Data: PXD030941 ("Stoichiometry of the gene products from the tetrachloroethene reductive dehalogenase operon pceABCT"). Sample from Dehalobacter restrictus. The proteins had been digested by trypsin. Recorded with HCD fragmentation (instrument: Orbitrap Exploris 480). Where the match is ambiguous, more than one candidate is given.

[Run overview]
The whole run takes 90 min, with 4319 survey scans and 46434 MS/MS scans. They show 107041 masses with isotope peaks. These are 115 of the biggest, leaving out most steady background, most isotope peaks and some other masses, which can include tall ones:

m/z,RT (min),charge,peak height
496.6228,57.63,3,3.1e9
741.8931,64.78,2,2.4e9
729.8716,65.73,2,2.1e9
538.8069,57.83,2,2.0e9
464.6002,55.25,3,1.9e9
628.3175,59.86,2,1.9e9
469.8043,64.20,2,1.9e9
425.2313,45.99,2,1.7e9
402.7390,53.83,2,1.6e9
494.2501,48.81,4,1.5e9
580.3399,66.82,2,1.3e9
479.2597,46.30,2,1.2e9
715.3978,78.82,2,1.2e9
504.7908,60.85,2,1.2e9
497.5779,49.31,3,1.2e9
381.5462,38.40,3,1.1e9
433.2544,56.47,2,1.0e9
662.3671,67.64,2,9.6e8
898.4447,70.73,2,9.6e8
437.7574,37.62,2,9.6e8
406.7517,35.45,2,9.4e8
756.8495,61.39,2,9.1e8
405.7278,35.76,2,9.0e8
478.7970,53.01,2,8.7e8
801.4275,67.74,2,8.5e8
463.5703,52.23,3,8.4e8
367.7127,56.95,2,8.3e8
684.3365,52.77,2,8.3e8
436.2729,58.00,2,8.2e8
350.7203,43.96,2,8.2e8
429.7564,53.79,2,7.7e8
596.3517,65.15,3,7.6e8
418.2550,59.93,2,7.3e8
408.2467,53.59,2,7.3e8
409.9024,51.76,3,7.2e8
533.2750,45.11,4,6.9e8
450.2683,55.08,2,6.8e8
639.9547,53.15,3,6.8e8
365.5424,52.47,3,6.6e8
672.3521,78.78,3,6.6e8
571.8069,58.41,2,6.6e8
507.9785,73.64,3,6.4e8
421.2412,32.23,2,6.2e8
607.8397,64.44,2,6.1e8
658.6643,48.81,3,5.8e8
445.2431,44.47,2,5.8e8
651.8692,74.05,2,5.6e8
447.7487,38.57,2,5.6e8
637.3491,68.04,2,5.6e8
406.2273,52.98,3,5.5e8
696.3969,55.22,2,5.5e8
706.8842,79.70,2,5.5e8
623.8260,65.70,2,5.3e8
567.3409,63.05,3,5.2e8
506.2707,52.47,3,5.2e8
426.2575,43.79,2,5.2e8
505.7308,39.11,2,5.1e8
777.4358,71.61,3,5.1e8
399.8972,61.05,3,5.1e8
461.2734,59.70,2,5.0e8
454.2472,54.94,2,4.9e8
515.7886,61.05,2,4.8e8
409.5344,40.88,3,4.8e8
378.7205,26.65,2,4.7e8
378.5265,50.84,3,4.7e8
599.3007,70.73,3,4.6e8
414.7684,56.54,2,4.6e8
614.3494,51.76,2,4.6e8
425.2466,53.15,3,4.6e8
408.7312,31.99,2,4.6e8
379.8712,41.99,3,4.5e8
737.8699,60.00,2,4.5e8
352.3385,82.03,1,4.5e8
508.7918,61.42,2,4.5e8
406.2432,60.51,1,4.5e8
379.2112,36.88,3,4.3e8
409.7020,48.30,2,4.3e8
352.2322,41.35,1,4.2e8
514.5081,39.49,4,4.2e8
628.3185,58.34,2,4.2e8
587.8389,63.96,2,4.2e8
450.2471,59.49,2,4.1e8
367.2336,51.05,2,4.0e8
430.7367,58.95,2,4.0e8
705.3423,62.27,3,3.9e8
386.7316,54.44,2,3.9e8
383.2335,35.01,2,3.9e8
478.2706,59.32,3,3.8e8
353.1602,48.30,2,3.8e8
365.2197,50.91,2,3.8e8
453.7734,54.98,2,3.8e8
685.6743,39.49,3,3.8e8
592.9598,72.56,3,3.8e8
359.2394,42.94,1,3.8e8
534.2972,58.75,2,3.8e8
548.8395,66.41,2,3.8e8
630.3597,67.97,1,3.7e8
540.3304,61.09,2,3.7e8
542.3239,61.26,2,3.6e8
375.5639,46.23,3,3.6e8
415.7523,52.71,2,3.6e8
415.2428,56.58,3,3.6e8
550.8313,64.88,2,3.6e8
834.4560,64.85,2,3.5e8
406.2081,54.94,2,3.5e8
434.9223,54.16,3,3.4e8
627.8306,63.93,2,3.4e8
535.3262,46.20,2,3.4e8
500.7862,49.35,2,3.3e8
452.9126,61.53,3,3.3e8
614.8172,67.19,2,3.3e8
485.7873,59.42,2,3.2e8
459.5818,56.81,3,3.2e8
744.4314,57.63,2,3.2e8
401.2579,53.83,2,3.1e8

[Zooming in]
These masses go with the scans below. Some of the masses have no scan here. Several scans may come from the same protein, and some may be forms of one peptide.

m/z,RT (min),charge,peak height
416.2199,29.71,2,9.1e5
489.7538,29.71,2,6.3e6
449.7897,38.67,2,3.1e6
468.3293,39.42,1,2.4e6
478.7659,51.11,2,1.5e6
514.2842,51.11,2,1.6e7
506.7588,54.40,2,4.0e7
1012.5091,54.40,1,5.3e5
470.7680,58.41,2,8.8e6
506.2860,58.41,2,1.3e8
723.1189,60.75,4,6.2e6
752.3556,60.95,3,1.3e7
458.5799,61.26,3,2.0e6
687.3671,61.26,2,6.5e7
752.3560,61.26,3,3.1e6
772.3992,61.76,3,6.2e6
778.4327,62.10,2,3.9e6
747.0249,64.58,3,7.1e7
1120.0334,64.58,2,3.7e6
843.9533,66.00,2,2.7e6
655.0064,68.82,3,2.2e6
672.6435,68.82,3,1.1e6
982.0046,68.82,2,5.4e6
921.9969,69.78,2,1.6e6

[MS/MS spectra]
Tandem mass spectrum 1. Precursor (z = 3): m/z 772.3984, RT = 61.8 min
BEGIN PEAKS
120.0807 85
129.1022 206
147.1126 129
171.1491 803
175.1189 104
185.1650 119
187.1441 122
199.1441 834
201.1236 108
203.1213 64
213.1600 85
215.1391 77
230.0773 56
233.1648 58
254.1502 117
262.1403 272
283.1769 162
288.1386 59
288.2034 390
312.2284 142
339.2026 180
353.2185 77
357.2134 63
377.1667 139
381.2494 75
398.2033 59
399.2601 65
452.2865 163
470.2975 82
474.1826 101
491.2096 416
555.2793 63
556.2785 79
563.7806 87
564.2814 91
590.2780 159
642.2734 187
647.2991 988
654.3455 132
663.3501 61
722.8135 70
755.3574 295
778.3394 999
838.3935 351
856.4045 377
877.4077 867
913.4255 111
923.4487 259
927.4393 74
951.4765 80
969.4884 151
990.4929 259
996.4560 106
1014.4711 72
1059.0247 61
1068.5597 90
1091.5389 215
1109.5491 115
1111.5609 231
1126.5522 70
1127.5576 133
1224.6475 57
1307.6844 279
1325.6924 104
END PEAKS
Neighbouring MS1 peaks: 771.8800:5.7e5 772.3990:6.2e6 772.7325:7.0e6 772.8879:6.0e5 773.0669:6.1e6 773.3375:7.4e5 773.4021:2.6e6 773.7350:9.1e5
Possible identities:
* VVISAPGKDEDLTIVMGVNDDK (0.99)
Fragment annotation:
129.1022	y1-H2O
147.1126	y1
171.1491	a2
185.1650	int VI-CO
187.1441	int LT-CO
199.1441	b2
201.1236	int IS
213.1600	int VI
215.1391	int LT
230.0773	int ND
262.1403	y2
283.1769	int PGK
288.1386	int VMG
312.2284	b3
377.1667	y3
381.2494	b4-H2O
398.2033	int PGKD
399.2601	b4
452.2865	b5-H2O
470.2975	b5
474.1826	y4-NH3
491.2096	y4
590.2780	y5
642.2734	int PGKDED
647.2991	y6
654.3455	b13-H2O²⁺
663.3501	b13²⁺
778.3394	y7
877.4077	y8
923.4487	y17²⁺
990.4929	y9
1059.0247	y20²⁺
1091.5389	y10
1111.5609	b11
1224.6475	b12
1307.6844	b13-H2O
1325.6924	b13

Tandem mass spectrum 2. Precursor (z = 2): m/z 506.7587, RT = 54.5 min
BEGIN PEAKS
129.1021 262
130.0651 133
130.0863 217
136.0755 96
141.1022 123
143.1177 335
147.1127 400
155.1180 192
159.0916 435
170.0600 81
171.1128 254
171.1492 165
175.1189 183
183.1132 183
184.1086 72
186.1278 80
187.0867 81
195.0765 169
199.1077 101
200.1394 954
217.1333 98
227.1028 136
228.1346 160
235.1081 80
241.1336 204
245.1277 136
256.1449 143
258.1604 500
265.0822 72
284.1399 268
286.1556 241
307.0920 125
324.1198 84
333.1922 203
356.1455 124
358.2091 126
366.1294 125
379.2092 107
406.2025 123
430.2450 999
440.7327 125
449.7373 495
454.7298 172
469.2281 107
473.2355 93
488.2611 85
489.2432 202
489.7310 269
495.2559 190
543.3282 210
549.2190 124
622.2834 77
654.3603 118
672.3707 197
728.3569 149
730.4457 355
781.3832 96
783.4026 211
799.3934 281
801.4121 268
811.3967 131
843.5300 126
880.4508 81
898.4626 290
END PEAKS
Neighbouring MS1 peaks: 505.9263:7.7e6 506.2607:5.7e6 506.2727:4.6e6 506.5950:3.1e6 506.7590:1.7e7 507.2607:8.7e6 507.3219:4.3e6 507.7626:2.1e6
Possible identities:
* NPEELPWK (0.99)
Fragment annotation:
129.1021	y1-H2O
130.0863	y1-NH3
147.1127	y1
159.0916	W immonium
184.1086	a2
195.0765	b2-NH3
324.1198	b3-NH3
333.1922	y2
356.1455	int PEE
430.2450	y3
440.7327	y7-H2O²⁺
449.7373	y7²⁺
469.2281	int PEEL
543.3282	y4
654.3603	y5-H2O
672.3707	y5
783.4026	y6-H2O
801.4121	y6
880.4508	y7-H2O
898.4626	y7

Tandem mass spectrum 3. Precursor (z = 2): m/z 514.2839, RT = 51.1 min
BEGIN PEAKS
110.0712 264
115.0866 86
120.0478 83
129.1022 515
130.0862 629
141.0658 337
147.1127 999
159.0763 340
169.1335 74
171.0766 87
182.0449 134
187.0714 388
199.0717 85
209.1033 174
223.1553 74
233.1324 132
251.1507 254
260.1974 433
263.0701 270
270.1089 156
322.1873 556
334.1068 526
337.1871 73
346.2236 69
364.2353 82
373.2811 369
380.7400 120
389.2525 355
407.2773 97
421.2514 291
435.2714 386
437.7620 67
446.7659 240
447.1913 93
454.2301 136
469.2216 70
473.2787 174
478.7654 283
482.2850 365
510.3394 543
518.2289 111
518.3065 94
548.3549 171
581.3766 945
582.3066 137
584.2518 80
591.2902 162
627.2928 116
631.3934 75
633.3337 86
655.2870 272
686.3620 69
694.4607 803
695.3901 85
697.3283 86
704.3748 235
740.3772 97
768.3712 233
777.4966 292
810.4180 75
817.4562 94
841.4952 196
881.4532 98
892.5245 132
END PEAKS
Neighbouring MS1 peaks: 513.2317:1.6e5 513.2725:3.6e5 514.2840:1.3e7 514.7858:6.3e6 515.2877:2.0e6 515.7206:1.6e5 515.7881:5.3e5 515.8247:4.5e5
Possible identities:
* ADM[Oxidation]LAHLLK (0.99)
Fragment annotation:
110.0712	H immonium
129.1022	y1-H2O
130.0862	y1-NH3
147.1127	y1
159.0763	a2
187.0714	b2
209.1033	int AH
223.1553	int HL-CO
251.1507	int HL
260.1974	y2
263.0701	int DM[Oxidation]
270.1089	b3-CH4SO
322.1873	int LAH
334.1068	b3
364.2353	int HLL
373.2811	y3
389.2525	y7-CH4SO²⁺
421.2514	y7²⁺
435.2714	int LAHL
446.7659	y8-CH4SO²⁺
447.1913	b4
454.2301	b5-CH4SO
469.2216	int M[Oxidation]LAH
478.7654	y8²⁺
482.2850	precursor-CH4SO²⁺
510.3394	y4
518.2289	b5
581.3766	y5
591.2902	b6-CH4SO
627.2928	a6
655.2870	b6
694.4607	y6
704.3748	b7-CH4SO
740.3772	a7
768.3712	b7
777.4966	y7-CH4SO
817.4562	b8-CH4SO
841.4952	y7
881.4532	b8
892.5245	y8-CH4SO

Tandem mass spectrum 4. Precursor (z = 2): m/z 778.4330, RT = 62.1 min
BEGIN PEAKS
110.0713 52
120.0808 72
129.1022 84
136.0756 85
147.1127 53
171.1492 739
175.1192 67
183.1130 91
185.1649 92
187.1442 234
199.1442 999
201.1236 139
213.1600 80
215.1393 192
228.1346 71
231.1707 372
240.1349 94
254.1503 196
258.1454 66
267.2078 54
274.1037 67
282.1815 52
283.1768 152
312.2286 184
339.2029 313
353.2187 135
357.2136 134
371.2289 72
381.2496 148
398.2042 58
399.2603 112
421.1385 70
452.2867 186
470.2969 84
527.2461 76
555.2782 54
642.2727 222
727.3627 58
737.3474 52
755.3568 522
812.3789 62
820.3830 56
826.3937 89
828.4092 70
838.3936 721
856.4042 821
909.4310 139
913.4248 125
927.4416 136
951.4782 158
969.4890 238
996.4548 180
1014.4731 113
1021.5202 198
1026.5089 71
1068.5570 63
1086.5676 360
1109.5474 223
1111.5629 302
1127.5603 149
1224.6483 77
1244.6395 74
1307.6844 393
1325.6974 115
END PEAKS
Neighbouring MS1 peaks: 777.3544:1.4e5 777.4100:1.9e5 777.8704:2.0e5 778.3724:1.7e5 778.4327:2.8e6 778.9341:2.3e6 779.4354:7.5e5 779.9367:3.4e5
Against scan 1, the neutral mass is about 759.32 Da lighter. Shared peaks include that scan's b2, b3, b4, b5, b11, b12 and b13. Shifted by that mass: that scan's y9 to 231.1707 (y2 here).
Possible identities:
* VVISAPGKDEDLTIV (0.99)
Fragment annotation:
171.1492	a2
199.1442	b2
213.1600	y2-H2O
231.1707	y2
283.1768	int PGK
312.2286	b3
371.2289	int VISA
381.2496	b4-H2O
398.2042	int PGKD
399.2603	b4
452.2867	b5-H2O
470.2969	b5
527.2461	int PGKDE
642.2727	int PGKDED
1068.5570	y10-H2O
1086.5676	y10
1111.5629	b11
1224.6483	b12
1244.6395	y12
1307.6844	b13-H2O
1325.6974	b13

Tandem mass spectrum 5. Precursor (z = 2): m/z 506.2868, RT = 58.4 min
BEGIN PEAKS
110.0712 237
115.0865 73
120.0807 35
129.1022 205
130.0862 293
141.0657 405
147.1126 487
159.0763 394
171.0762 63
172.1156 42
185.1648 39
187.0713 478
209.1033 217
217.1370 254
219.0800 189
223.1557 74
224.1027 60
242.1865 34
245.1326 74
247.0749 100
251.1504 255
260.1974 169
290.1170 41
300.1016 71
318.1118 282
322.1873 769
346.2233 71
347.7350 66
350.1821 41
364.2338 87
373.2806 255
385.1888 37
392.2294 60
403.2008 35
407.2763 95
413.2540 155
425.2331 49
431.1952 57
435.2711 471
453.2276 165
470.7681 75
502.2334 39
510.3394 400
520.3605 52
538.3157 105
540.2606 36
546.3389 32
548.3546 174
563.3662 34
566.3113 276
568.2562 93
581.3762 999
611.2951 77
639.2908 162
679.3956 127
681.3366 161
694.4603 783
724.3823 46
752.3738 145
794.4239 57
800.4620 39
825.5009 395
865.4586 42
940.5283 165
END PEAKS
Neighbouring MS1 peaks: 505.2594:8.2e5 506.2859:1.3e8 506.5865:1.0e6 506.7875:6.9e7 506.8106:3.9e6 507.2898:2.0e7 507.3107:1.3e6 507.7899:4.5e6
Compared with scan 3, the neutral mass is about 15.99 Da lighter. Shared peaks include scan 3's b2, y1, y2, y3, y4, y5 and y6. Moved by the same mass: that scan's b3 to 318.1118, b4 to 431.1952, b5 to 502.2334, b6 to 639.2908, b7 to 752.3738.
Possible identities:
* ADMLAHLLK (0.99)
Fragment annotation:
110.0712	H immonium
129.1022	y1-H2O
130.0862	y1-NH3
147.1126	y1
159.0763	a2
187.0713	b2
209.1033	int AH
217.1370	int ML-CO
219.0800	int DM-CO
223.1557	int HL-CO
242.1865	y2-H2O
245.1326	int ML
247.0749	int DM
251.1504	int HL
260.1974	y2
290.1170	a3
300.1016	b3-H2O
318.1118	b3
322.1873	int LAH
347.7350	y6²⁺
364.2338	int HLL
373.2806	y3
403.2008	a4
413.2540	y7²⁺
431.1952	b4
435.2711	int LAHL
453.2276	int MLAH
470.7681	y8²⁺
502.2334	b5
510.3394	y4
581.3762	y5
611.2951	a6
639.2908	b6
694.4603	y6
724.3823	a7
752.3738	b7
825.5009	y7
865.4586	b8
940.5283	y8

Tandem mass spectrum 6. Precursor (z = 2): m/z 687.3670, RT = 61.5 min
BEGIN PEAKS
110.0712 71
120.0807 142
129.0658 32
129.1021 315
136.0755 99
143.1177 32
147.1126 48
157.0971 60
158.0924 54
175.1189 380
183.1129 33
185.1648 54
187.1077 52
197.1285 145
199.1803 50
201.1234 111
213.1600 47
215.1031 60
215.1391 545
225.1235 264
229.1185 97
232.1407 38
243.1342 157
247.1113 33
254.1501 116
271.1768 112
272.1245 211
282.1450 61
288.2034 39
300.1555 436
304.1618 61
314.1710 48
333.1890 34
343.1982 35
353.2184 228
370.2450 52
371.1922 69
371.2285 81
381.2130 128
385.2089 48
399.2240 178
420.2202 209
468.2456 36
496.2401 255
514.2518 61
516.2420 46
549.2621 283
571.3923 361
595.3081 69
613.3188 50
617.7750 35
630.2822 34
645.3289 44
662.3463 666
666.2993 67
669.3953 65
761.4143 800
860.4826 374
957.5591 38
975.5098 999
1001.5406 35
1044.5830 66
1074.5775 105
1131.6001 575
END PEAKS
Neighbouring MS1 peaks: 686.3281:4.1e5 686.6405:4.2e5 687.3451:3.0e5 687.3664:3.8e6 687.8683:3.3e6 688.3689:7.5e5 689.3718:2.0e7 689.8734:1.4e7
Possible identities:
* ELGVDVVIESTGR (0.99)
Fragment annotation:
129.1021	int GV-CO
157.0971	int GV
158.0924	y1-NH3
175.1189	y1
185.1648	int VI-CO
187.1077	int VD-CO
213.1600	int VI
215.1031	int VD
215.1391	a2
225.1235	b2-H2O
232.1407	y2
243.1342	b2
272.1245	int GVD
282.1450	b3-H2O
300.1555	b3
314.1710	int VDV
333.1890	y3
371.1922	int GVDV
371.2285	a4
381.2130	y7²⁺
385.2089	int LGVD
399.2240	b4
420.2202	y4
496.2401	b5-H2O
514.2518	b5
549.2621	y5
595.3081	b6-H2O
613.3188	b6
662.3463	y6
761.4143	y7
860.4826	y8
975.5098	y9
1074.5775	y10
1131.6001	y11

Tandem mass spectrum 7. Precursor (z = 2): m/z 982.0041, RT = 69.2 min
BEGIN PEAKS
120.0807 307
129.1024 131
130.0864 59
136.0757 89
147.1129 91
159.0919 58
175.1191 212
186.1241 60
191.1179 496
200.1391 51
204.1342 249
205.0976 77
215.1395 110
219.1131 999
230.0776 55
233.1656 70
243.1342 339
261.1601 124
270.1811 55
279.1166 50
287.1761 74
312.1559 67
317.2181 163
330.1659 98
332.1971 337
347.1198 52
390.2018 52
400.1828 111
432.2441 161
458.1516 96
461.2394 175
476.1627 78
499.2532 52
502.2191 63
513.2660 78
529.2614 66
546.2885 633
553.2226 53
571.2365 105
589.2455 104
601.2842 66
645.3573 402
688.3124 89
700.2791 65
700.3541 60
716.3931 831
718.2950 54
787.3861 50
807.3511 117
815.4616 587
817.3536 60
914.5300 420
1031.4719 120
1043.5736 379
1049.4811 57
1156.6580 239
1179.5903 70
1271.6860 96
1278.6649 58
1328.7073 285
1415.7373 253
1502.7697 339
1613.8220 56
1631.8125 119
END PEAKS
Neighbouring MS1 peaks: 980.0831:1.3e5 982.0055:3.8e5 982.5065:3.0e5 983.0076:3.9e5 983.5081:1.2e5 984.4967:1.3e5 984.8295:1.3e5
Possible identities:
* AFLESSGDLEVVAVNDLGK (0.99)
Fragment annotation:
120.0807	F immonium
129.1024	y1-H2O
130.0864	y1-NH3
147.1129	y1
186.1241	y2-H2O
191.1179	a2
204.1342	y2
215.1395	int LE-CO
219.1131	b2
230.0776	int ND
233.1656	int FL-CO
243.1342	int LE
261.1601	int FL
270.1811	int VVA
312.1559	int LES-H2O
317.2181	y3
330.1659	int LES
332.1971	b3
347.1198	int SSGD
390.2018	int FLE
400.1828	int AVND
432.2441	y4
461.2394	b4
529.2614	y5-NH3
546.2885	y5
645.3573	y6
716.3931	y7
807.3511	b8
815.4616	y8
914.5300	y9
1031.4719	b10-H2O
1043.5736	y10
1049.4811	b10
1156.6580	y11
1271.6860	y12
1328.7073	y13
1415.7373	y14
1502.7697	y15
1631.8125	y16

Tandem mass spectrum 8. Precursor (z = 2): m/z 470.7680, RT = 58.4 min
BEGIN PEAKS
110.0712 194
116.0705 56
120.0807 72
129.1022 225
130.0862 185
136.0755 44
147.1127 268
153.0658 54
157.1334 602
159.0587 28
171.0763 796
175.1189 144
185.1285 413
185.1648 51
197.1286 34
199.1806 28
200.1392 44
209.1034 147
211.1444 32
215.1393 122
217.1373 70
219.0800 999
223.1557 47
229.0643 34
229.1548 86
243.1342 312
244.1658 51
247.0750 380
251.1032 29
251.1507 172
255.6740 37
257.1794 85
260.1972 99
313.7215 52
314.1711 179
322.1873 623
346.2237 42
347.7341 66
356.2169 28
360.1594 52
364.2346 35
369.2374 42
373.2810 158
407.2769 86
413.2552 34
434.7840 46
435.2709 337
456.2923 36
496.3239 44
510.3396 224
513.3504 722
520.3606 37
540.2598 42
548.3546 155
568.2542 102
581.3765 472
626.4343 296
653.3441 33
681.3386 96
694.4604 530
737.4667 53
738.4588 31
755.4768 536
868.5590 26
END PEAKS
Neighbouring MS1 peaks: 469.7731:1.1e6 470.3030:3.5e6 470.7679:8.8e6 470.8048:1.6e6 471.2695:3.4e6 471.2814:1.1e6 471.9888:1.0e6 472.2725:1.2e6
Relative to scan 5, the neutral mass is about 71.04 Da lighter. The two peak together, so the shorter may have broken off the longer in the ion source. Shared peaks include that scan's y1, y2, y3, y4, y5, y6, y6²⁺ and y7²⁺. Moved by the same mass: that scan's b3 to 247.0750 (b2 here), b4 to 360.1594 (b3 here), b6 to 568.2542 (b5 here), b7 to 681.3386 (b6 here).
Possible identities:
* DMLAHLLK (0.99)
Fragment annotation:
110.0712	H immonium
129.1022	y1-H2O
130.0862	y1-NH3
147.1127	y1
219.0800	a2
229.0643	b2-H2O
247.0750	b2
255.6740	y4²⁺
260.1972	y2
322.1873	int LAH
347.7341	y6²⁺
360.1594	b3
364.2346	int HLL
373.2810	y3
413.2552	y7²⁺
435.2709	int LAHL
510.3396	y4
540.2598	a5
568.2542	b5
581.3765	y5
653.3441	a6
681.3386	b6
694.4604	y6

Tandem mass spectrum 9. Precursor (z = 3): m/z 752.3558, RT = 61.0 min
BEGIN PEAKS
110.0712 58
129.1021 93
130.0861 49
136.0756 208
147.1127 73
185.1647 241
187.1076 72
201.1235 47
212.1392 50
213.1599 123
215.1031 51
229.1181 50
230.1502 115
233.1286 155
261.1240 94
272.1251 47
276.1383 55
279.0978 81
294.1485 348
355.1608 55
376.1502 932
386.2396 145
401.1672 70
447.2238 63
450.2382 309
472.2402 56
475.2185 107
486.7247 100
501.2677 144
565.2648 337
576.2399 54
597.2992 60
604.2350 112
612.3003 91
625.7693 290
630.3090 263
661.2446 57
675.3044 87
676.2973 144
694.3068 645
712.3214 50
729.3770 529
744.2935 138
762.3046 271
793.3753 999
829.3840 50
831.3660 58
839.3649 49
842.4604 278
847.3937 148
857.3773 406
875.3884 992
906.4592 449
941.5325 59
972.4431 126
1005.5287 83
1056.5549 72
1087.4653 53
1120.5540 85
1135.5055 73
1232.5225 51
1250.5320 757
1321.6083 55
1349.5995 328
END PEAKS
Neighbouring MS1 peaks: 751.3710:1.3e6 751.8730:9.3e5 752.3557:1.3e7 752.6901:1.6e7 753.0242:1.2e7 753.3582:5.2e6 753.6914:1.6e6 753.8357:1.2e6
Possible identities:
* YDSTHGTLPYDVIVEDGVM[Oxidation]K (0.99)
Fragment annotation:
110.0712	H immonium
129.1021	y1-H2O
130.0861	y1-NH3
136.0756	Y immonium
147.1127	y1
185.1647	int VI-CO
187.1076	int DV-CO
201.1235	int VE-CO
213.1599	int VI
215.1031	int DV
229.1181	int VE
230.1502	y2-CH4SO
233.1286	int PY-CO
261.1240	int PY
272.1251	int DGV
276.1383	y2-H2O
279.0978	b2
294.1485	y2
376.1502	int PYD
386.2396	y4-CH4SO
401.1672	int VEDG
450.2382	y4
475.2185	int PYDV
486.7247	b9²⁺
501.2677	y5-CH4SO
565.2648	y5
576.2399	a5
604.2350	b5
625.7693	b11²⁺
630.3090	y6-CH4SO
675.3044	b12²⁺
676.2973	y6-H2O
694.3068	y6
729.3770	y7-CH4SO
744.2935	b7-H2O
762.3046	b7
793.3753	y7
842.4604	y8-CH4SO
847.3937	a8
857.3773	b8-H2O
875.3884	b8
906.4592	y8
941.5325	y9-CH4SO
972.4431	b9
1005.5287	y9
1056.5549	y10-CH4SO
1120.5540	y10
1135.5055	b10
1232.5225	b11-H2O
1250.5320	b11
1321.6083	a12
1349.5995	b12

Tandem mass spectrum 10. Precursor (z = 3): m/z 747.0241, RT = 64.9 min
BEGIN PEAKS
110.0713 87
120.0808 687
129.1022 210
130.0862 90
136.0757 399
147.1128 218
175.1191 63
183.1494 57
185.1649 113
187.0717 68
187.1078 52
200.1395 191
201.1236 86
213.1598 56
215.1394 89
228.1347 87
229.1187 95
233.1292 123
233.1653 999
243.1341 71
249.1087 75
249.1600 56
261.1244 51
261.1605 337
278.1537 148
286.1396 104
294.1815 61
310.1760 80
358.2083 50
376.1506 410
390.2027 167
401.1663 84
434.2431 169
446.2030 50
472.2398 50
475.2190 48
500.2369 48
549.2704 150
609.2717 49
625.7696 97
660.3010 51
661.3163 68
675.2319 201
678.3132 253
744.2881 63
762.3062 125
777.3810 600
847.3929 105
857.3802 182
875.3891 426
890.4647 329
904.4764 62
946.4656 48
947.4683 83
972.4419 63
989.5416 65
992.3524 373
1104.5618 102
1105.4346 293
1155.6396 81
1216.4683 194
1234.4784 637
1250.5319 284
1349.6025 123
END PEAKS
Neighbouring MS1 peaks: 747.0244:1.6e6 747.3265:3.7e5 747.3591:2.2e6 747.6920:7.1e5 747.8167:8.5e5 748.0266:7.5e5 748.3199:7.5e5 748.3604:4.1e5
Against scan 9, this peptide measures about 16.00 Da lighter. Shared peaks include scan 9's b7, b8, b9, b11, b11²⁺, b12 and y1. Moved by the same mass: that scan's y2 to 278.1537, y4 to 434.2431, y5 to 549.2704, y6 to 678.3132, y7 to 777.3810.
Possible identities:
* YDSTHGTLPYDVIVEDGVMK (0.99)
Fragment annotation:
110.0713	H immonium
129.1022	y1-H2O
130.0862	y1-NH3
136.0757	Y immonium
147.1128	y1
261.1244	y2-NH3
278.1537	y2
376.1506	int PYD
401.1663	int VEDG
434.2431	y4
475.2190	int PYDV
549.2704	y5
625.7696	b11²⁺
660.3010	y6-H2O
678.3132	y6
744.2881	b7-H2O
762.3062	b7
777.3810	y7
847.3929	a8
857.3802	b8-H2O
875.3891	b8
890.4647	y8
972.4419	b9
989.5416	y9
1104.5618	y10
1250.5319	b11
1349.6025	b12

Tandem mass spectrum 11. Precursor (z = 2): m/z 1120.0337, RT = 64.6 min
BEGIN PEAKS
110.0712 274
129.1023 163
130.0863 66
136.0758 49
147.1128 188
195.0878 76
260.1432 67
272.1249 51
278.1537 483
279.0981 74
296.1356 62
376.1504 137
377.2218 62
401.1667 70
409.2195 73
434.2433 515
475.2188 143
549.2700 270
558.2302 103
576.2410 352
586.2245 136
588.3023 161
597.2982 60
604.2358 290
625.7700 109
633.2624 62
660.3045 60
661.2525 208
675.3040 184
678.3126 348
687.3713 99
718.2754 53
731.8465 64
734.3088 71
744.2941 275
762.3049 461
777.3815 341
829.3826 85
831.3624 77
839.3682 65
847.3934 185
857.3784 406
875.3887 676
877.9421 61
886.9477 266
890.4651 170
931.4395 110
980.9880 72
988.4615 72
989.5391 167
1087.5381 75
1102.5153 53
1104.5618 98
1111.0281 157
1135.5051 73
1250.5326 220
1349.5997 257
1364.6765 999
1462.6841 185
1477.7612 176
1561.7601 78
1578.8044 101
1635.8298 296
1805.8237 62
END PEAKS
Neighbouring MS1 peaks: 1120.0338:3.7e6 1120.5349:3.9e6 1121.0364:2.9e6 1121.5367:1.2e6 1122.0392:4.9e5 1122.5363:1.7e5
The same neutral mass as scan 10, at another charge and at about the same time. The peaks in common include that scan's y2, y4, y5, y6, y7, y8, y9 and y10.
Possible identities:
* YDSTHGTLPYDVIVEDGVMK (0.99)
Fragment annotation:
110.0712	H immonium
129.1023	y1-H2O
130.0863	y1-NH3
136.0758	Y immonium
147.1128	y1
195.0878	int HG
260.1432	y2-H2O
272.1249	int DGV
278.1537	y2
279.0981	b2
296.1356	int THG
376.1504	int PYD
377.2218	y3
401.1667	int VEDG
409.2195	int HGTL
434.2433	y4
475.2188	int PYDV
549.2700	y5
576.2410	a5
586.2245	b5-H2O
588.3023	int PYDVI
604.2358	b5
625.7700	b11²⁺
633.2624	a6
660.3045	y6-H2O
661.2525	b6
675.3040	b12²⁺
678.3126	y6
687.3713	int PYDVIV
731.8465	b13²⁺
734.3088	a7
744.2941	b7-H2O
762.3049	b7
777.3815	y7
847.3934	a8
857.3784	b8-H2O
875.3887	b8
877.9421	y16-H2O²⁺
886.9477	y16²⁺
890.4651	y8
980.9880	y18²⁺
989.5391	y9
1087.5381	y10-NH3
1104.5618	y10
1111.0281	precursor-H2O²⁺
1135.5051	b10
1250.5326	b11
1349.5997	b12
1364.6765	y12
1462.6841	b13
1477.7612	y13
1561.7601	b14
1578.8044	y14
1635.8298	y15
1805.8237	b16

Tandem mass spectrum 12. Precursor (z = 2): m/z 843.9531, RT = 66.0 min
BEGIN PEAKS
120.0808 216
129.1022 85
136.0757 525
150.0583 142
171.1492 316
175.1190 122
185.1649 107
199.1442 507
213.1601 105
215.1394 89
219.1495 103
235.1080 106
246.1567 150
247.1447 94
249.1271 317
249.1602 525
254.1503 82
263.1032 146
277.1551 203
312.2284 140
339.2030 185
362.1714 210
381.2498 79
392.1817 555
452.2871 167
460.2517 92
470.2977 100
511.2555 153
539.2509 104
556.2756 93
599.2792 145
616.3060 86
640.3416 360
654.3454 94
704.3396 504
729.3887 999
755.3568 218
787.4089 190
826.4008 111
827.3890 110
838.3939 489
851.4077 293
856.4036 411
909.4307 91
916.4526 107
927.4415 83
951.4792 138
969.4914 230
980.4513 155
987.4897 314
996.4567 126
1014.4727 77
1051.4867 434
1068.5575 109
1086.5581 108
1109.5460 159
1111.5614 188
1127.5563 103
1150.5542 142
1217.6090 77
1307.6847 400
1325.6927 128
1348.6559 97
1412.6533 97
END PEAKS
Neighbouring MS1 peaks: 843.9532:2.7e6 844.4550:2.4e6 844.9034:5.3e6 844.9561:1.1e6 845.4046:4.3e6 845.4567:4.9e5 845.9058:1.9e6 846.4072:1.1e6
Compared with scan 4, the neutral mass is about 131.04 Da heavier. Recurring here: that scan's b2, b3, b5, b11 and b13. Shifted by that mass: that scan's y10 to 1217.6090 (y11 here).
Possible identities:
* VVISAPGKDEDLTIVM (0.90)
Fragment annotation:
150.0583	y1
171.1492	a2
199.1442	b2
249.1271	y2
312.2284	b3
381.2498	b4-H2O
452.2871	b5-H2O
470.2977	b5
654.3454	b13-H2O²⁺
1111.5614	b11
1217.6090	y11
1307.6847	b13-H2O
1325.6927	b13

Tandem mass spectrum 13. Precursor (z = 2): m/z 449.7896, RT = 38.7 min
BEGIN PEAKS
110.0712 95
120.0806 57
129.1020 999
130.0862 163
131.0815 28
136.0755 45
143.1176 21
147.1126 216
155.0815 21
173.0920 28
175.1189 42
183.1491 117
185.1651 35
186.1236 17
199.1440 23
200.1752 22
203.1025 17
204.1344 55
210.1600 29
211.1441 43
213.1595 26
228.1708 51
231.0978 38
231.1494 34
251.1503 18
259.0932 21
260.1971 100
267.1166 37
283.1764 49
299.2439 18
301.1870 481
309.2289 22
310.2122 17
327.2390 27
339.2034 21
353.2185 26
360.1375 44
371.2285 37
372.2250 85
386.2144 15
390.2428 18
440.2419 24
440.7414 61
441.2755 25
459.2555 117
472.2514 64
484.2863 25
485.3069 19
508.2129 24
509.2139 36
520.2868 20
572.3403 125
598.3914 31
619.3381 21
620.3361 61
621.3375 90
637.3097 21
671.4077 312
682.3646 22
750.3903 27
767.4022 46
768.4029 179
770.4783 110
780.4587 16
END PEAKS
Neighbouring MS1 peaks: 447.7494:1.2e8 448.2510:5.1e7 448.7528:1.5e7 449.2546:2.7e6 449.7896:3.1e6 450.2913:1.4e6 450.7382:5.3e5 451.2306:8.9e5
Possible identities:
* KVVISAPGK (0.99)
Fragment annotation:
129.1020	y1-H2O
130.0862	y1-NH3
147.1126	y1
155.0815	int PG
185.1651	int VI-CO
186.1236	y2-H2O
199.1440	int VV
200.1752	a2
204.1344	y2
210.1600	b2-H2O
211.1441	b2-NH3
213.1595	int VI
228.1708	b2
283.1764	y3-H2O
299.2439	a3
301.1870	y3
309.2289	b3-H2O
310.2122	b3-NH3
327.2390	b3
371.2285	int VISA
372.2250	y4
441.2755	precursor-NH3²⁺
459.2555	y5
572.3403	y6
598.3914	b6
671.4077	y7
770.4783	y8

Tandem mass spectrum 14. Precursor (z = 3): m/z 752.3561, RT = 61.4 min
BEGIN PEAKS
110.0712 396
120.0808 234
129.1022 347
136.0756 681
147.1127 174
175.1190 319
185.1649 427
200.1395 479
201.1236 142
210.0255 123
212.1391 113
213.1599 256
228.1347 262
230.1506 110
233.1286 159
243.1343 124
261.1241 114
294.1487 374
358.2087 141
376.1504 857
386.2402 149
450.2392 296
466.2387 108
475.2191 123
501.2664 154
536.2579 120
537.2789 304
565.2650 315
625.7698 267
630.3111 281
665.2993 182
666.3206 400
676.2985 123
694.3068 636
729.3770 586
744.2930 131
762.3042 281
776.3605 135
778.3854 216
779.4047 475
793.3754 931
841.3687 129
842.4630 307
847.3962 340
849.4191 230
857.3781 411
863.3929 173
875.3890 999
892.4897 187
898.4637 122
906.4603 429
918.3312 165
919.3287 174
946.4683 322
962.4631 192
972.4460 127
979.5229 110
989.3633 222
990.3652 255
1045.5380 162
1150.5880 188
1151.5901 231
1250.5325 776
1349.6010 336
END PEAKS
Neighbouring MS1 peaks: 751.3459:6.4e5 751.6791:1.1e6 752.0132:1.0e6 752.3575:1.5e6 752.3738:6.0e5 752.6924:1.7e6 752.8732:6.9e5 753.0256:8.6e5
Same precursor as scan 9 and at about the same time. Shared peaks include scan 9's b12, y1, y2, y4, y5, y6, y7 and y8.
Possible identities:
* YDSTHGTLPYDVIVEDGVM[Oxidation]K (0.99)
Fragment annotation:
110.0712	H immonium
129.1022	y1-H2O
136.0756	Y immonium
147.1127	y1
185.1649	int VI-CO
213.1599	int VI
230.1506	y2-CH4SO
233.1286	int PY-CO
261.1241	int PY
294.1487	y2
376.1504	int PYD
386.2402	y4-CH4SO
450.2392	y4
475.2191	int PYDV
501.2664	y5-CH4SO
565.2650	y5
625.7698	b11²⁺
630.3111	y6-CH4SO
676.2985	y6-H2O
694.3068	y6
729.3770	y7-CH4SO
744.2930	b7-H2O
762.3042	b7
793.3754	y7
842.4630	y8-CH4SO
847.3962	a8
857.3781	b8-H2O
875.3890	b8
906.4603	y8
972.4460	b9
1250.5325	b11
1349.6010	b12

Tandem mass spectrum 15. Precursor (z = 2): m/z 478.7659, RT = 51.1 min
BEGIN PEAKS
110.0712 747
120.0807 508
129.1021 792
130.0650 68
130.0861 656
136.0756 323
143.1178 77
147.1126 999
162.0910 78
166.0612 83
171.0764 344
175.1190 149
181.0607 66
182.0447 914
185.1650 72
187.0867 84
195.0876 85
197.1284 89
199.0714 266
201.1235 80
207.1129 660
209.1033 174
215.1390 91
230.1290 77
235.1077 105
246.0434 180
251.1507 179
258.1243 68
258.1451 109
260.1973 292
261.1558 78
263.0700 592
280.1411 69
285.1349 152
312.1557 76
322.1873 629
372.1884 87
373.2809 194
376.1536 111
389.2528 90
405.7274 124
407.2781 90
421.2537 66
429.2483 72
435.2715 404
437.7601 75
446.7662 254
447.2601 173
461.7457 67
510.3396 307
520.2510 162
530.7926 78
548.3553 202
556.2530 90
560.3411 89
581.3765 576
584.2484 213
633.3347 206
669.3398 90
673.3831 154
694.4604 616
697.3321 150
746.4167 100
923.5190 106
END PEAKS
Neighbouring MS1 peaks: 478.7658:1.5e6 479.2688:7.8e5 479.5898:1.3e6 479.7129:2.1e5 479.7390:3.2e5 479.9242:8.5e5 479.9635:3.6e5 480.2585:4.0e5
Against scan 8, this peptide measures about 16.00 Da heavier. The peaks in common include scan 8's y1, y2, y3, y4, y5 and y6. Shifted by that mass, divided by the ion's charge: scan 8's b2 to 263.0700, b3 to 376.1536, b5 to 584.2484, b6 to 697.3321, y7²⁺ to 421.2537.
Possible identities:
* DM[Oxidation]LAHLLK (0.99)
Fragment annotation:
110.0712	H immonium
129.1021	y1-H2O
130.0861	y1-NH3
147.1126	y1
199.0714	b2-CH4SO
260.1973	y2
263.0700	b2
312.1557	b3-CH4SO
322.1873	int LAH
373.2809	y3
376.1536	b3
389.2528	y7-CH4SO²⁺
421.2537	y7²⁺
435.2715	int LAHL
446.7662	precursor-CH4SO²⁺
510.3396	y4
520.2510	b5-CH4SO
556.2530	a5
581.3765	y5
584.2484	b5
633.3347	b6-CH4SO
669.3398	a6
694.4604	y6
697.3321	b6
746.4167	b7-CH4SO

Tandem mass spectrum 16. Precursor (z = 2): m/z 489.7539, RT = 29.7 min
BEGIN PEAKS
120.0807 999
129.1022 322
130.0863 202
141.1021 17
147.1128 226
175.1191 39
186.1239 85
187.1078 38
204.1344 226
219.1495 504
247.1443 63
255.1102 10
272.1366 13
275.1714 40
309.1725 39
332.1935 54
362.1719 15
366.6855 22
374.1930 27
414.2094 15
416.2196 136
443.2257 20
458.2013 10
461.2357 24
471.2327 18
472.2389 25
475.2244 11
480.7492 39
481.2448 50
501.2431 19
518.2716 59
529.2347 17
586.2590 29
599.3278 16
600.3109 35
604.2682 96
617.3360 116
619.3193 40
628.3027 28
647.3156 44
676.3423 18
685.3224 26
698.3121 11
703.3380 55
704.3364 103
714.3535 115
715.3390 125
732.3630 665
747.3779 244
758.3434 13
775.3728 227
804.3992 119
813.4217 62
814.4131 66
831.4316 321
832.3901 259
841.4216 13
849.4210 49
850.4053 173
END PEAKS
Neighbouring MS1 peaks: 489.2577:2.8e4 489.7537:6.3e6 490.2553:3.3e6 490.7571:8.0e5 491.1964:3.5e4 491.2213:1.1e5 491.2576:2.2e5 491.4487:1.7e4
Possible identities:
* FVDREGAGK (0.99)
Fragment annotation:
120.0807	F immonium
129.1022	y1-H2O
130.0863	y1-NH3
147.1128	y1
186.1239	y2-H2O
187.1078	y2-NH3
204.1344	y2
219.1495	a2
247.1443	b2
272.1366	int DR
275.1714	y3
309.1725	y6²⁺
332.1935	y4
362.1719	b3
366.6855	y7²⁺
414.2094	int REGA
416.2196	y8²⁺
443.2257	y5-H2O
458.2013	int DREG
461.2357	y5
480.7492	precursor-H2O²⁺
481.2448	precursor-NH3²⁺
501.2431	b4-NH3
518.2716	b4
599.3278	y6-H2O
600.3109	y6-NH3
617.3360	y6
619.3193	a5
647.3156	b5
676.3423	a6
704.3364	b6
714.3535	y7-H2O
715.3390	y7-NH3
732.3630	y7
747.3779	a7
758.3434	b7-NH3
775.3728	b7
804.3992	a8
813.4217	y8-H2O
814.4131	y8-NH3
831.4316	y8
832.3901	b8

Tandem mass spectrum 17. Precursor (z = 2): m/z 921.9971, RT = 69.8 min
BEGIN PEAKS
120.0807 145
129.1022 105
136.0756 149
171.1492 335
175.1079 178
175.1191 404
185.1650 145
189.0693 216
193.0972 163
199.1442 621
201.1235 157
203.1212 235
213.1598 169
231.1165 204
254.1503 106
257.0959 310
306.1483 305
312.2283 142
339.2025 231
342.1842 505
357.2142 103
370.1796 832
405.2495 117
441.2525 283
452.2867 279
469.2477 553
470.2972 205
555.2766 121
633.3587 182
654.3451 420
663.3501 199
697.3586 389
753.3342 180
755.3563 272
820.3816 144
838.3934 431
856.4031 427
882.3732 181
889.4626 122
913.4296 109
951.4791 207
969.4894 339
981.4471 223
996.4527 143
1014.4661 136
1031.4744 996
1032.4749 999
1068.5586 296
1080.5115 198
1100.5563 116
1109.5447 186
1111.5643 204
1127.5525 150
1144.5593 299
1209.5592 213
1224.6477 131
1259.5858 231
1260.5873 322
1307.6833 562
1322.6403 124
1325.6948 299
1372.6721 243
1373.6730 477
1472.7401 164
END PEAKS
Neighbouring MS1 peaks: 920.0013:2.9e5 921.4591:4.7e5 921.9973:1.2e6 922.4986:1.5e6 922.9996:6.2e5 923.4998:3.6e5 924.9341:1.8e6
Against scan 12, the neutral mass is about 156.09 Da heavier. Recurring here: that scan's b2, b3, b5, b11 and b13. Moved by the same mass: that scan's y1 to 306.1483 (y3 here).
Possible identities:
* VVISAPGKDEDLTIVMGV (0.90)
Fragment annotation:
171.1492	a2
175.1079	y2
199.1442	b2
306.1483	y3
312.2283	b3
452.2867	b5-H2O
470.2972	b5
654.3451	b13-H2O²⁺
663.3501	b13²⁺
1111.5643	b11
1224.6477	b12
1307.6833	b13-H2O
1325.6948	b13

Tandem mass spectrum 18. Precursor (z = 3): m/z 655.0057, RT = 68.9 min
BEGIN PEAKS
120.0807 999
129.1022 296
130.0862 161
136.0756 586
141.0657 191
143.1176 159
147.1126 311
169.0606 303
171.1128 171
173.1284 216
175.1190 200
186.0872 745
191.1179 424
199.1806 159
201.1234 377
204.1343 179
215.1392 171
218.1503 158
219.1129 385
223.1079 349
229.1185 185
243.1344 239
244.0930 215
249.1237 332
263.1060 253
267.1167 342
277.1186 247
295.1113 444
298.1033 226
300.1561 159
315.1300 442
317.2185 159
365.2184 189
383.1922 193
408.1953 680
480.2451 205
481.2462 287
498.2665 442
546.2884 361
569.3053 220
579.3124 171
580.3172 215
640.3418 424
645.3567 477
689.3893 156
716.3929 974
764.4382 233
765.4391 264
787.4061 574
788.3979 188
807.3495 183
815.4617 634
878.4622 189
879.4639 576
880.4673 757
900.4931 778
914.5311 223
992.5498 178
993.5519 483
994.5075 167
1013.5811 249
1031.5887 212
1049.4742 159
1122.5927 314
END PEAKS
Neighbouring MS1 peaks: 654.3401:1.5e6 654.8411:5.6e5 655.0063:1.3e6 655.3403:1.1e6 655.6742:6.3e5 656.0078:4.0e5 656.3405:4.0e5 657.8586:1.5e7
Same neutral mass as scan 7, in a different charge state and at about the same time. The peaks in common include scan 7's y1, y2, y3, y5, y6, y7, y8 and y9.
Possible identities:
* AFLESSGDLEVVAVNDLGK (0.99)
Fragment annotation:
120.0807	F immonium
129.1022	y1-H2O
130.0862	y1-NH3
147.1126	y1
191.1179	a2
204.1343	y2
219.1129	b2
317.2185	y3
546.2884	y5
645.3567	y6
716.3929	y7
807.3495	b8
815.4617	y8
914.5311	y9
1049.4742	b10

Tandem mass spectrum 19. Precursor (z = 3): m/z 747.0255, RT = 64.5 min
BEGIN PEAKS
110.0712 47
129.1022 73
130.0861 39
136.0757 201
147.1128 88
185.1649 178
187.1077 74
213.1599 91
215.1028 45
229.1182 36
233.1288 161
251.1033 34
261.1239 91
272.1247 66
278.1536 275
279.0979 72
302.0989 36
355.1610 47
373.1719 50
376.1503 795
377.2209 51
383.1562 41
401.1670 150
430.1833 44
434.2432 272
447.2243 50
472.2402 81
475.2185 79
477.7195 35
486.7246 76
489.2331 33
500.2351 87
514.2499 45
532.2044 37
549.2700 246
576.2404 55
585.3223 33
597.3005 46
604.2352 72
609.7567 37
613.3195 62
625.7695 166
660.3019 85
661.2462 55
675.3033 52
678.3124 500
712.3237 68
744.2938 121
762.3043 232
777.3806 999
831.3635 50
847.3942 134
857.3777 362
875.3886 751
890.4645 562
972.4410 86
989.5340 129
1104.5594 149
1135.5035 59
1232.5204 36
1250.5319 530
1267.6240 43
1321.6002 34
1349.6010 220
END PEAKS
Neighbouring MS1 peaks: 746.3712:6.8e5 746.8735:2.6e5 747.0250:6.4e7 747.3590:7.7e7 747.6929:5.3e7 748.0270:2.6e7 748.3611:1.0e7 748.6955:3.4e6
The same neutral mass as scan 11, in a different charge state and at about the same time. Shared peaks include that scan's y3, y4, y5, y6, y7, y8, y9 and y10.
Possible identities:
* YDSTHGTLPYDVIVEDGVMK (0.99)
Fragment annotation:
110.0712	H immonium
129.1022	y1-H2O
130.0861	y1-NH3
136.0757	Y immonium
147.1128	y1
185.1649	int VI-CO
187.1077	int DV-CO
213.1599	int VI
215.1028	int DV
229.1182	int VE
251.1033	a2
261.1239	y2-NH3
272.1247	int DGV
278.1536	y2
279.0979	b2
302.0989	int EDG
376.1503	int PYD
377.2209	y3
401.1670	int VEDG
434.2432	y4
475.2185	int PYDV
477.7195	b9-H2O²⁺
486.7246	b9²⁺
489.2331	int LPYD
549.2700	y5
576.2404	a5
604.2352	b5
625.7695	b11²⁺
660.3019	y6-H2O
675.3033	b12²⁺
678.3124	y6
744.2938	b7-H2O
762.3043	b7
777.3806	y7
847.3942	a8
857.3777	b8-H2O
875.3886	b8
890.4645	y8
972.4410	b9
989.5340	y9
1104.5594	y10
1135.5035	b10
1232.5204	b11-H2O
1250.5319	b11
1267.6240	y11
1321.6002	a12
1349.6010	b12

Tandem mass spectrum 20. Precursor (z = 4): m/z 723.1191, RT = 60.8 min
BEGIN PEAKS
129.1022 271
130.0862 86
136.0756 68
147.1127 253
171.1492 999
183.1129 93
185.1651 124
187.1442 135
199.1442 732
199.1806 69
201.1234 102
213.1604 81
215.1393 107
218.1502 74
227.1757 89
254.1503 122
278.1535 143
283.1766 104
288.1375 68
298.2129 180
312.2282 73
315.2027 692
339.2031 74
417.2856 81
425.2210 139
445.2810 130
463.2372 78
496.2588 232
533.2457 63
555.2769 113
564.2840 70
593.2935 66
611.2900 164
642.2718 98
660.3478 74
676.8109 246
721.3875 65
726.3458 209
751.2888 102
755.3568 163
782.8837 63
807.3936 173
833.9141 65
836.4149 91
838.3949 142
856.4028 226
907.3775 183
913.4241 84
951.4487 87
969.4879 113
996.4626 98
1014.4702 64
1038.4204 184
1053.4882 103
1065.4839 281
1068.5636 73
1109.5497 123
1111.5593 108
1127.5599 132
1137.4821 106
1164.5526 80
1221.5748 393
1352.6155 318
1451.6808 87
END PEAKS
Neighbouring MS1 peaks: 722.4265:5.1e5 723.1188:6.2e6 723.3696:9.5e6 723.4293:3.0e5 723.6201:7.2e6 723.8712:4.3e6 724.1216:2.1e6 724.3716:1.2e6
Against scan 1, the neutral mass is about 574.27 Da heavier. Shared peaks include scan 1's b2, b3, b11 and y1. Shifted by that mass: scan 1's y2 to 836.4149 (y7 here), y3 to 951.4487 (y8 here), y4 to 1065.4839 (y9 here), y5 to 1164.5526 (y10 here), y6 to 1221.5748 (y11 here).
Possible identities:
* VVISAPGKDEDLTIVMGVNDDKYDPAK (0.99)
Fragment annotation:
129.1022	y1-H2O
130.0862	y1-NH3
136.0756	Y immonium
147.1127	y1
171.1492	a2
185.1651	int VI-CO
187.1442	int LT-CO
199.1442	b2
201.1234	y2-NH3
213.1604	int VI
215.1393	int LT
218.1502	y2
283.1766	int PGK
288.1375	int VMG
312.2282	b3
315.2027	y3
533.2457	y9²⁺
593.2935	y5
611.2900	y11²⁺
642.2718	int PGKDED
676.8109	y12²⁺
721.3875	y6
726.3458	y13²⁺
782.8837	y14²⁺
807.3936	y22³⁺
836.4149	y7
951.4487	y8
1065.4839	y9
1111.5593	b11
1164.5526	y10
1221.5748	y11
1352.6155	y12
1451.6808	y13

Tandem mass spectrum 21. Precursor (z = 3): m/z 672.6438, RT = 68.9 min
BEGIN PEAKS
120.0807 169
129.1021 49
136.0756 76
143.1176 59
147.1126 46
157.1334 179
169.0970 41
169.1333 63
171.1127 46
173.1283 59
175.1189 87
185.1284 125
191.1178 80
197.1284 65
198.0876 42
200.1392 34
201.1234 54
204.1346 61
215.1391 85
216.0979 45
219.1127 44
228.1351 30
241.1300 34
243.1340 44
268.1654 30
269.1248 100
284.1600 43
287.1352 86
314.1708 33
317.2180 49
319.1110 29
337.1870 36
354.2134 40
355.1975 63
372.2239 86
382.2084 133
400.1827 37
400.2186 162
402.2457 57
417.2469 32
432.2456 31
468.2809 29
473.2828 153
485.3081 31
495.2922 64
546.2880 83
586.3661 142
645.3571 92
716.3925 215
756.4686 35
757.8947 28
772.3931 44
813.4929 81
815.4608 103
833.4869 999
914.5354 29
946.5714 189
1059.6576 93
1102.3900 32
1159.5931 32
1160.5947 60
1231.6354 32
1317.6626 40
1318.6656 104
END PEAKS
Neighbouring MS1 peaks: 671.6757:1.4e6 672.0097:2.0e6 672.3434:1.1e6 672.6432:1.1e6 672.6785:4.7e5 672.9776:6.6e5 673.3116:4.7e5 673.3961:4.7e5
Against scan 18, the neutral mass is about 52.91 Da heavier. Recurring here: that scan's y1, y2, y3, y5, y6, y7, y8 and y9. Moved by the same mass: scan 18's b10 to 1102.3900.
Possible identities:
* AFLESSGDLEVVAVNDLGK plus an iron(III) ion in place of three protons (+52.911 Da), site not determined (0.90)
Fragment annotation:
120.0807	F immonium
129.1021	y1-H2O
147.1126	y1
191.1178	a2
204.1346	y2
219.1127	b2
317.2180	y3
432.2456	y4
546.2880	y5
645.3571	y6
716.3925	y7
815.4608	y8
914.5354	y9
1102.3900	b10

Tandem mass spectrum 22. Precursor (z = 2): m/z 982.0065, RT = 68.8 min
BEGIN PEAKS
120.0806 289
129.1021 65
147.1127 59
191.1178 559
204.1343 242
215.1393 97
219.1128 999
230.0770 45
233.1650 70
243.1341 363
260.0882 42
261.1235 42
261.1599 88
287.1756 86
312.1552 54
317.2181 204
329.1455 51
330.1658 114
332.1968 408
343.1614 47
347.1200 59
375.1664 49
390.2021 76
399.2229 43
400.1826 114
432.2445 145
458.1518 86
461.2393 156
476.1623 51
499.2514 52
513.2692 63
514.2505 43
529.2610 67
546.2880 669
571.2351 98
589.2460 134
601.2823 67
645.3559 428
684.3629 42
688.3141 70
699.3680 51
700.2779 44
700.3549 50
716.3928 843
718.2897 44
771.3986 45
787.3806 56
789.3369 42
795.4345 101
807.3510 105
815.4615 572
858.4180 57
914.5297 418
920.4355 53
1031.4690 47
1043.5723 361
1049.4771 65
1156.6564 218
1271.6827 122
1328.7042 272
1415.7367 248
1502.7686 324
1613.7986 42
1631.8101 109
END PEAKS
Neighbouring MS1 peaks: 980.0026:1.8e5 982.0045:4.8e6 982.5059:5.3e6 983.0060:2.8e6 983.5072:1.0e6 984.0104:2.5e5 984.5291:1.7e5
Same neutral mass as scan 18, in a different charge state and at about the same time. Shared peaks include that scan's y1, y2, y3, y5, y6, y7, y8 and y9.
Possible identities:
* AFLESSGDLEVVAVNDLGK (0.99)
Fragment annotation:
120.0806	F immonium
129.1021	y1-H2O
147.1127	y1
191.1178	a2
204.1343	y2
215.1393	int LE-CO
219.1128	b2
230.0770	int ND
233.1650	int FL-CO
243.1341	int LE
260.0882	int SGD
261.1599	int FL
312.1552	int LES-H2O
317.2181	y3
329.1455	int VND
330.1658	int LES
332.1968	b3
343.1614	int NDL
347.1200	int SSGD
390.2021	int FLE
399.2229	int EVVA
400.1826	int AVND
432.2445	y4
461.2393	b4
529.2610	y5-NH3
546.2880	y5
645.3559	y6
699.3680	y7-NH3
716.3928	y7
789.3369	b8-H2O
807.3510	b8
815.4615	y8
914.5297	y9
920.4355	b9
1031.4690	b10-H2O
1043.5723	y10
1049.4771	b10
1156.6564	y11
1271.6827	y12
1328.7042	y13
1415.7367	y14
1502.7686	y15
1613.7986	y16-H2O
1631.8101	y16

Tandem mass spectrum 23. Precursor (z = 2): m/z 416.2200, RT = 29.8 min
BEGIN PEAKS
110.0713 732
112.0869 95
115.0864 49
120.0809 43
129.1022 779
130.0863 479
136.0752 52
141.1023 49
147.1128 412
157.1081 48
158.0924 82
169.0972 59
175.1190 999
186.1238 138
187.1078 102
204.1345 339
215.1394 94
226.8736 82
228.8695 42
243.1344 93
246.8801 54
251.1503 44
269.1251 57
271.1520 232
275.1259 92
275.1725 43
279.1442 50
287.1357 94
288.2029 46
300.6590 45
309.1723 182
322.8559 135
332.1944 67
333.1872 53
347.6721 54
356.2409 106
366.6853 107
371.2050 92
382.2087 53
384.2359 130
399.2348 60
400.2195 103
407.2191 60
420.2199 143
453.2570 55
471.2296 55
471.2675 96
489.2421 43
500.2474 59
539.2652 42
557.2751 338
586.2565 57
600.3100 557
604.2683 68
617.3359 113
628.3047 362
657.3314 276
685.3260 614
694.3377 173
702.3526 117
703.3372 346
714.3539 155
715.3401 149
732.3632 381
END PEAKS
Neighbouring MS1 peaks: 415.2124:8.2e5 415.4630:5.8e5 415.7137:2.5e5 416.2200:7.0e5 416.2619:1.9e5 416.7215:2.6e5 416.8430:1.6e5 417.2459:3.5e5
Against scan 16, this peptide measures about 147.07 Da lighter. The two peak together, so the shorter may have broken off the longer in the ion source. Recurring here: that scan's y1, y2, y3, y4, y6, y6²⁺, y7 and y7²⁺. Shifted by that mass: that scan's b4 to 371.2050 (b3 here), b5 to 500.2474 (b4 here), b6 to 557.2751 (b5 here), b7 to 628.3047 (b6 here), b8 to 685.3260 (b7 here).
Possible identities:
* VDREGAGK (0.99)
Fragment annotation:
112.0869	R-NH3 immonium
129.1022	y1-H2O
130.0863	y1-NH3
147.1128	y1
186.1238	y2-H2O
187.1078	a2
204.1345	y2
275.1725	y3
300.6590	y6-NH3²⁺
309.1723	y6²⁺
332.1944	y4
366.6853	y7²⁺
371.2050	b3
407.2191	precursor-H2O²⁺
500.2474	b4
557.2751	b5
600.3100	y6-NH3
617.3359	y6
628.3047	b6
657.3314	a7
685.3260	b7
714.3539	y7-H2O
715.3401	y7-NH3
732.3632	y7

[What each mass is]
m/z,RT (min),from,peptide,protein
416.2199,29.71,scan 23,VDREGAGK,gap
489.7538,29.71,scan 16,FVDREGAGK,gap
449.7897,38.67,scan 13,KVVISAPGK,gap
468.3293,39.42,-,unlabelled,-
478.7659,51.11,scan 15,DM[Oxidation]LAHLLK,gap
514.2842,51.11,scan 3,ADM[Oxidation]LAHLLK,gap
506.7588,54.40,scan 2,NPEELPWK,gap
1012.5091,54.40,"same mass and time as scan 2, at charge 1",NPEELPWK,gap
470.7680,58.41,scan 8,DMLAHLLK,gap
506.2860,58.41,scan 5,ADMLAHLLK,gap
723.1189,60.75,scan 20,VVISAPGKDEDLTIVMGVNDDKYDPAK,gap
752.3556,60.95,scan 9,YDSTHGTLPYDVIVEDGVM[Oxidation]K,gap
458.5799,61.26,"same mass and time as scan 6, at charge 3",ELGVDVVIESTGR,gap
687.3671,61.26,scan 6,ELGVDVVIESTGR,gap
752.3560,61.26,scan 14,YDSTHGTLPYDVIVEDGVM[Oxidation]K,gap
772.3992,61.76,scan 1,VVISAPGKDEDLTIVMGVNDDK,gap
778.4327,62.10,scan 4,VVISAPGKDEDLTIV,gap
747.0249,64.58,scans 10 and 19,YDSTHGTLPYDVIVEDGVMK,gap
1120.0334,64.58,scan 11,YDSTHGTLPYDVIVEDGVMK,gap
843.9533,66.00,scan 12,VVISAPGKDEDLTIVM,gap
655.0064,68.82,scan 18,AFLESSGDLEVVAVNDLGK,gap
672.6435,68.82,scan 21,AFLESSGDLEVVAVNDLGK + an iron(III) ion in place of three protons (+52.911 Da) (site open),gap
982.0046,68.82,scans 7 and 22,AFLESSGDLEVVAVNDLGK,gap
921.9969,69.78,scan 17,VVISAPGKDEDLTIVMGV,gap

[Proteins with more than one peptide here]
- Scans 1, 2, 3, 4, 5, 6, 7, 8, 9, 10, 11, 12, 13, 14, 15, 16, 17, 18, 19, 20, 21, 22 and 23: 14 peptides of Glyceraldehyde-3-phosphate dehydrogenase (gap, A0A857DIQ6). These scans cover residues 20-67, 80-109 and 117-144 of its 336 residues.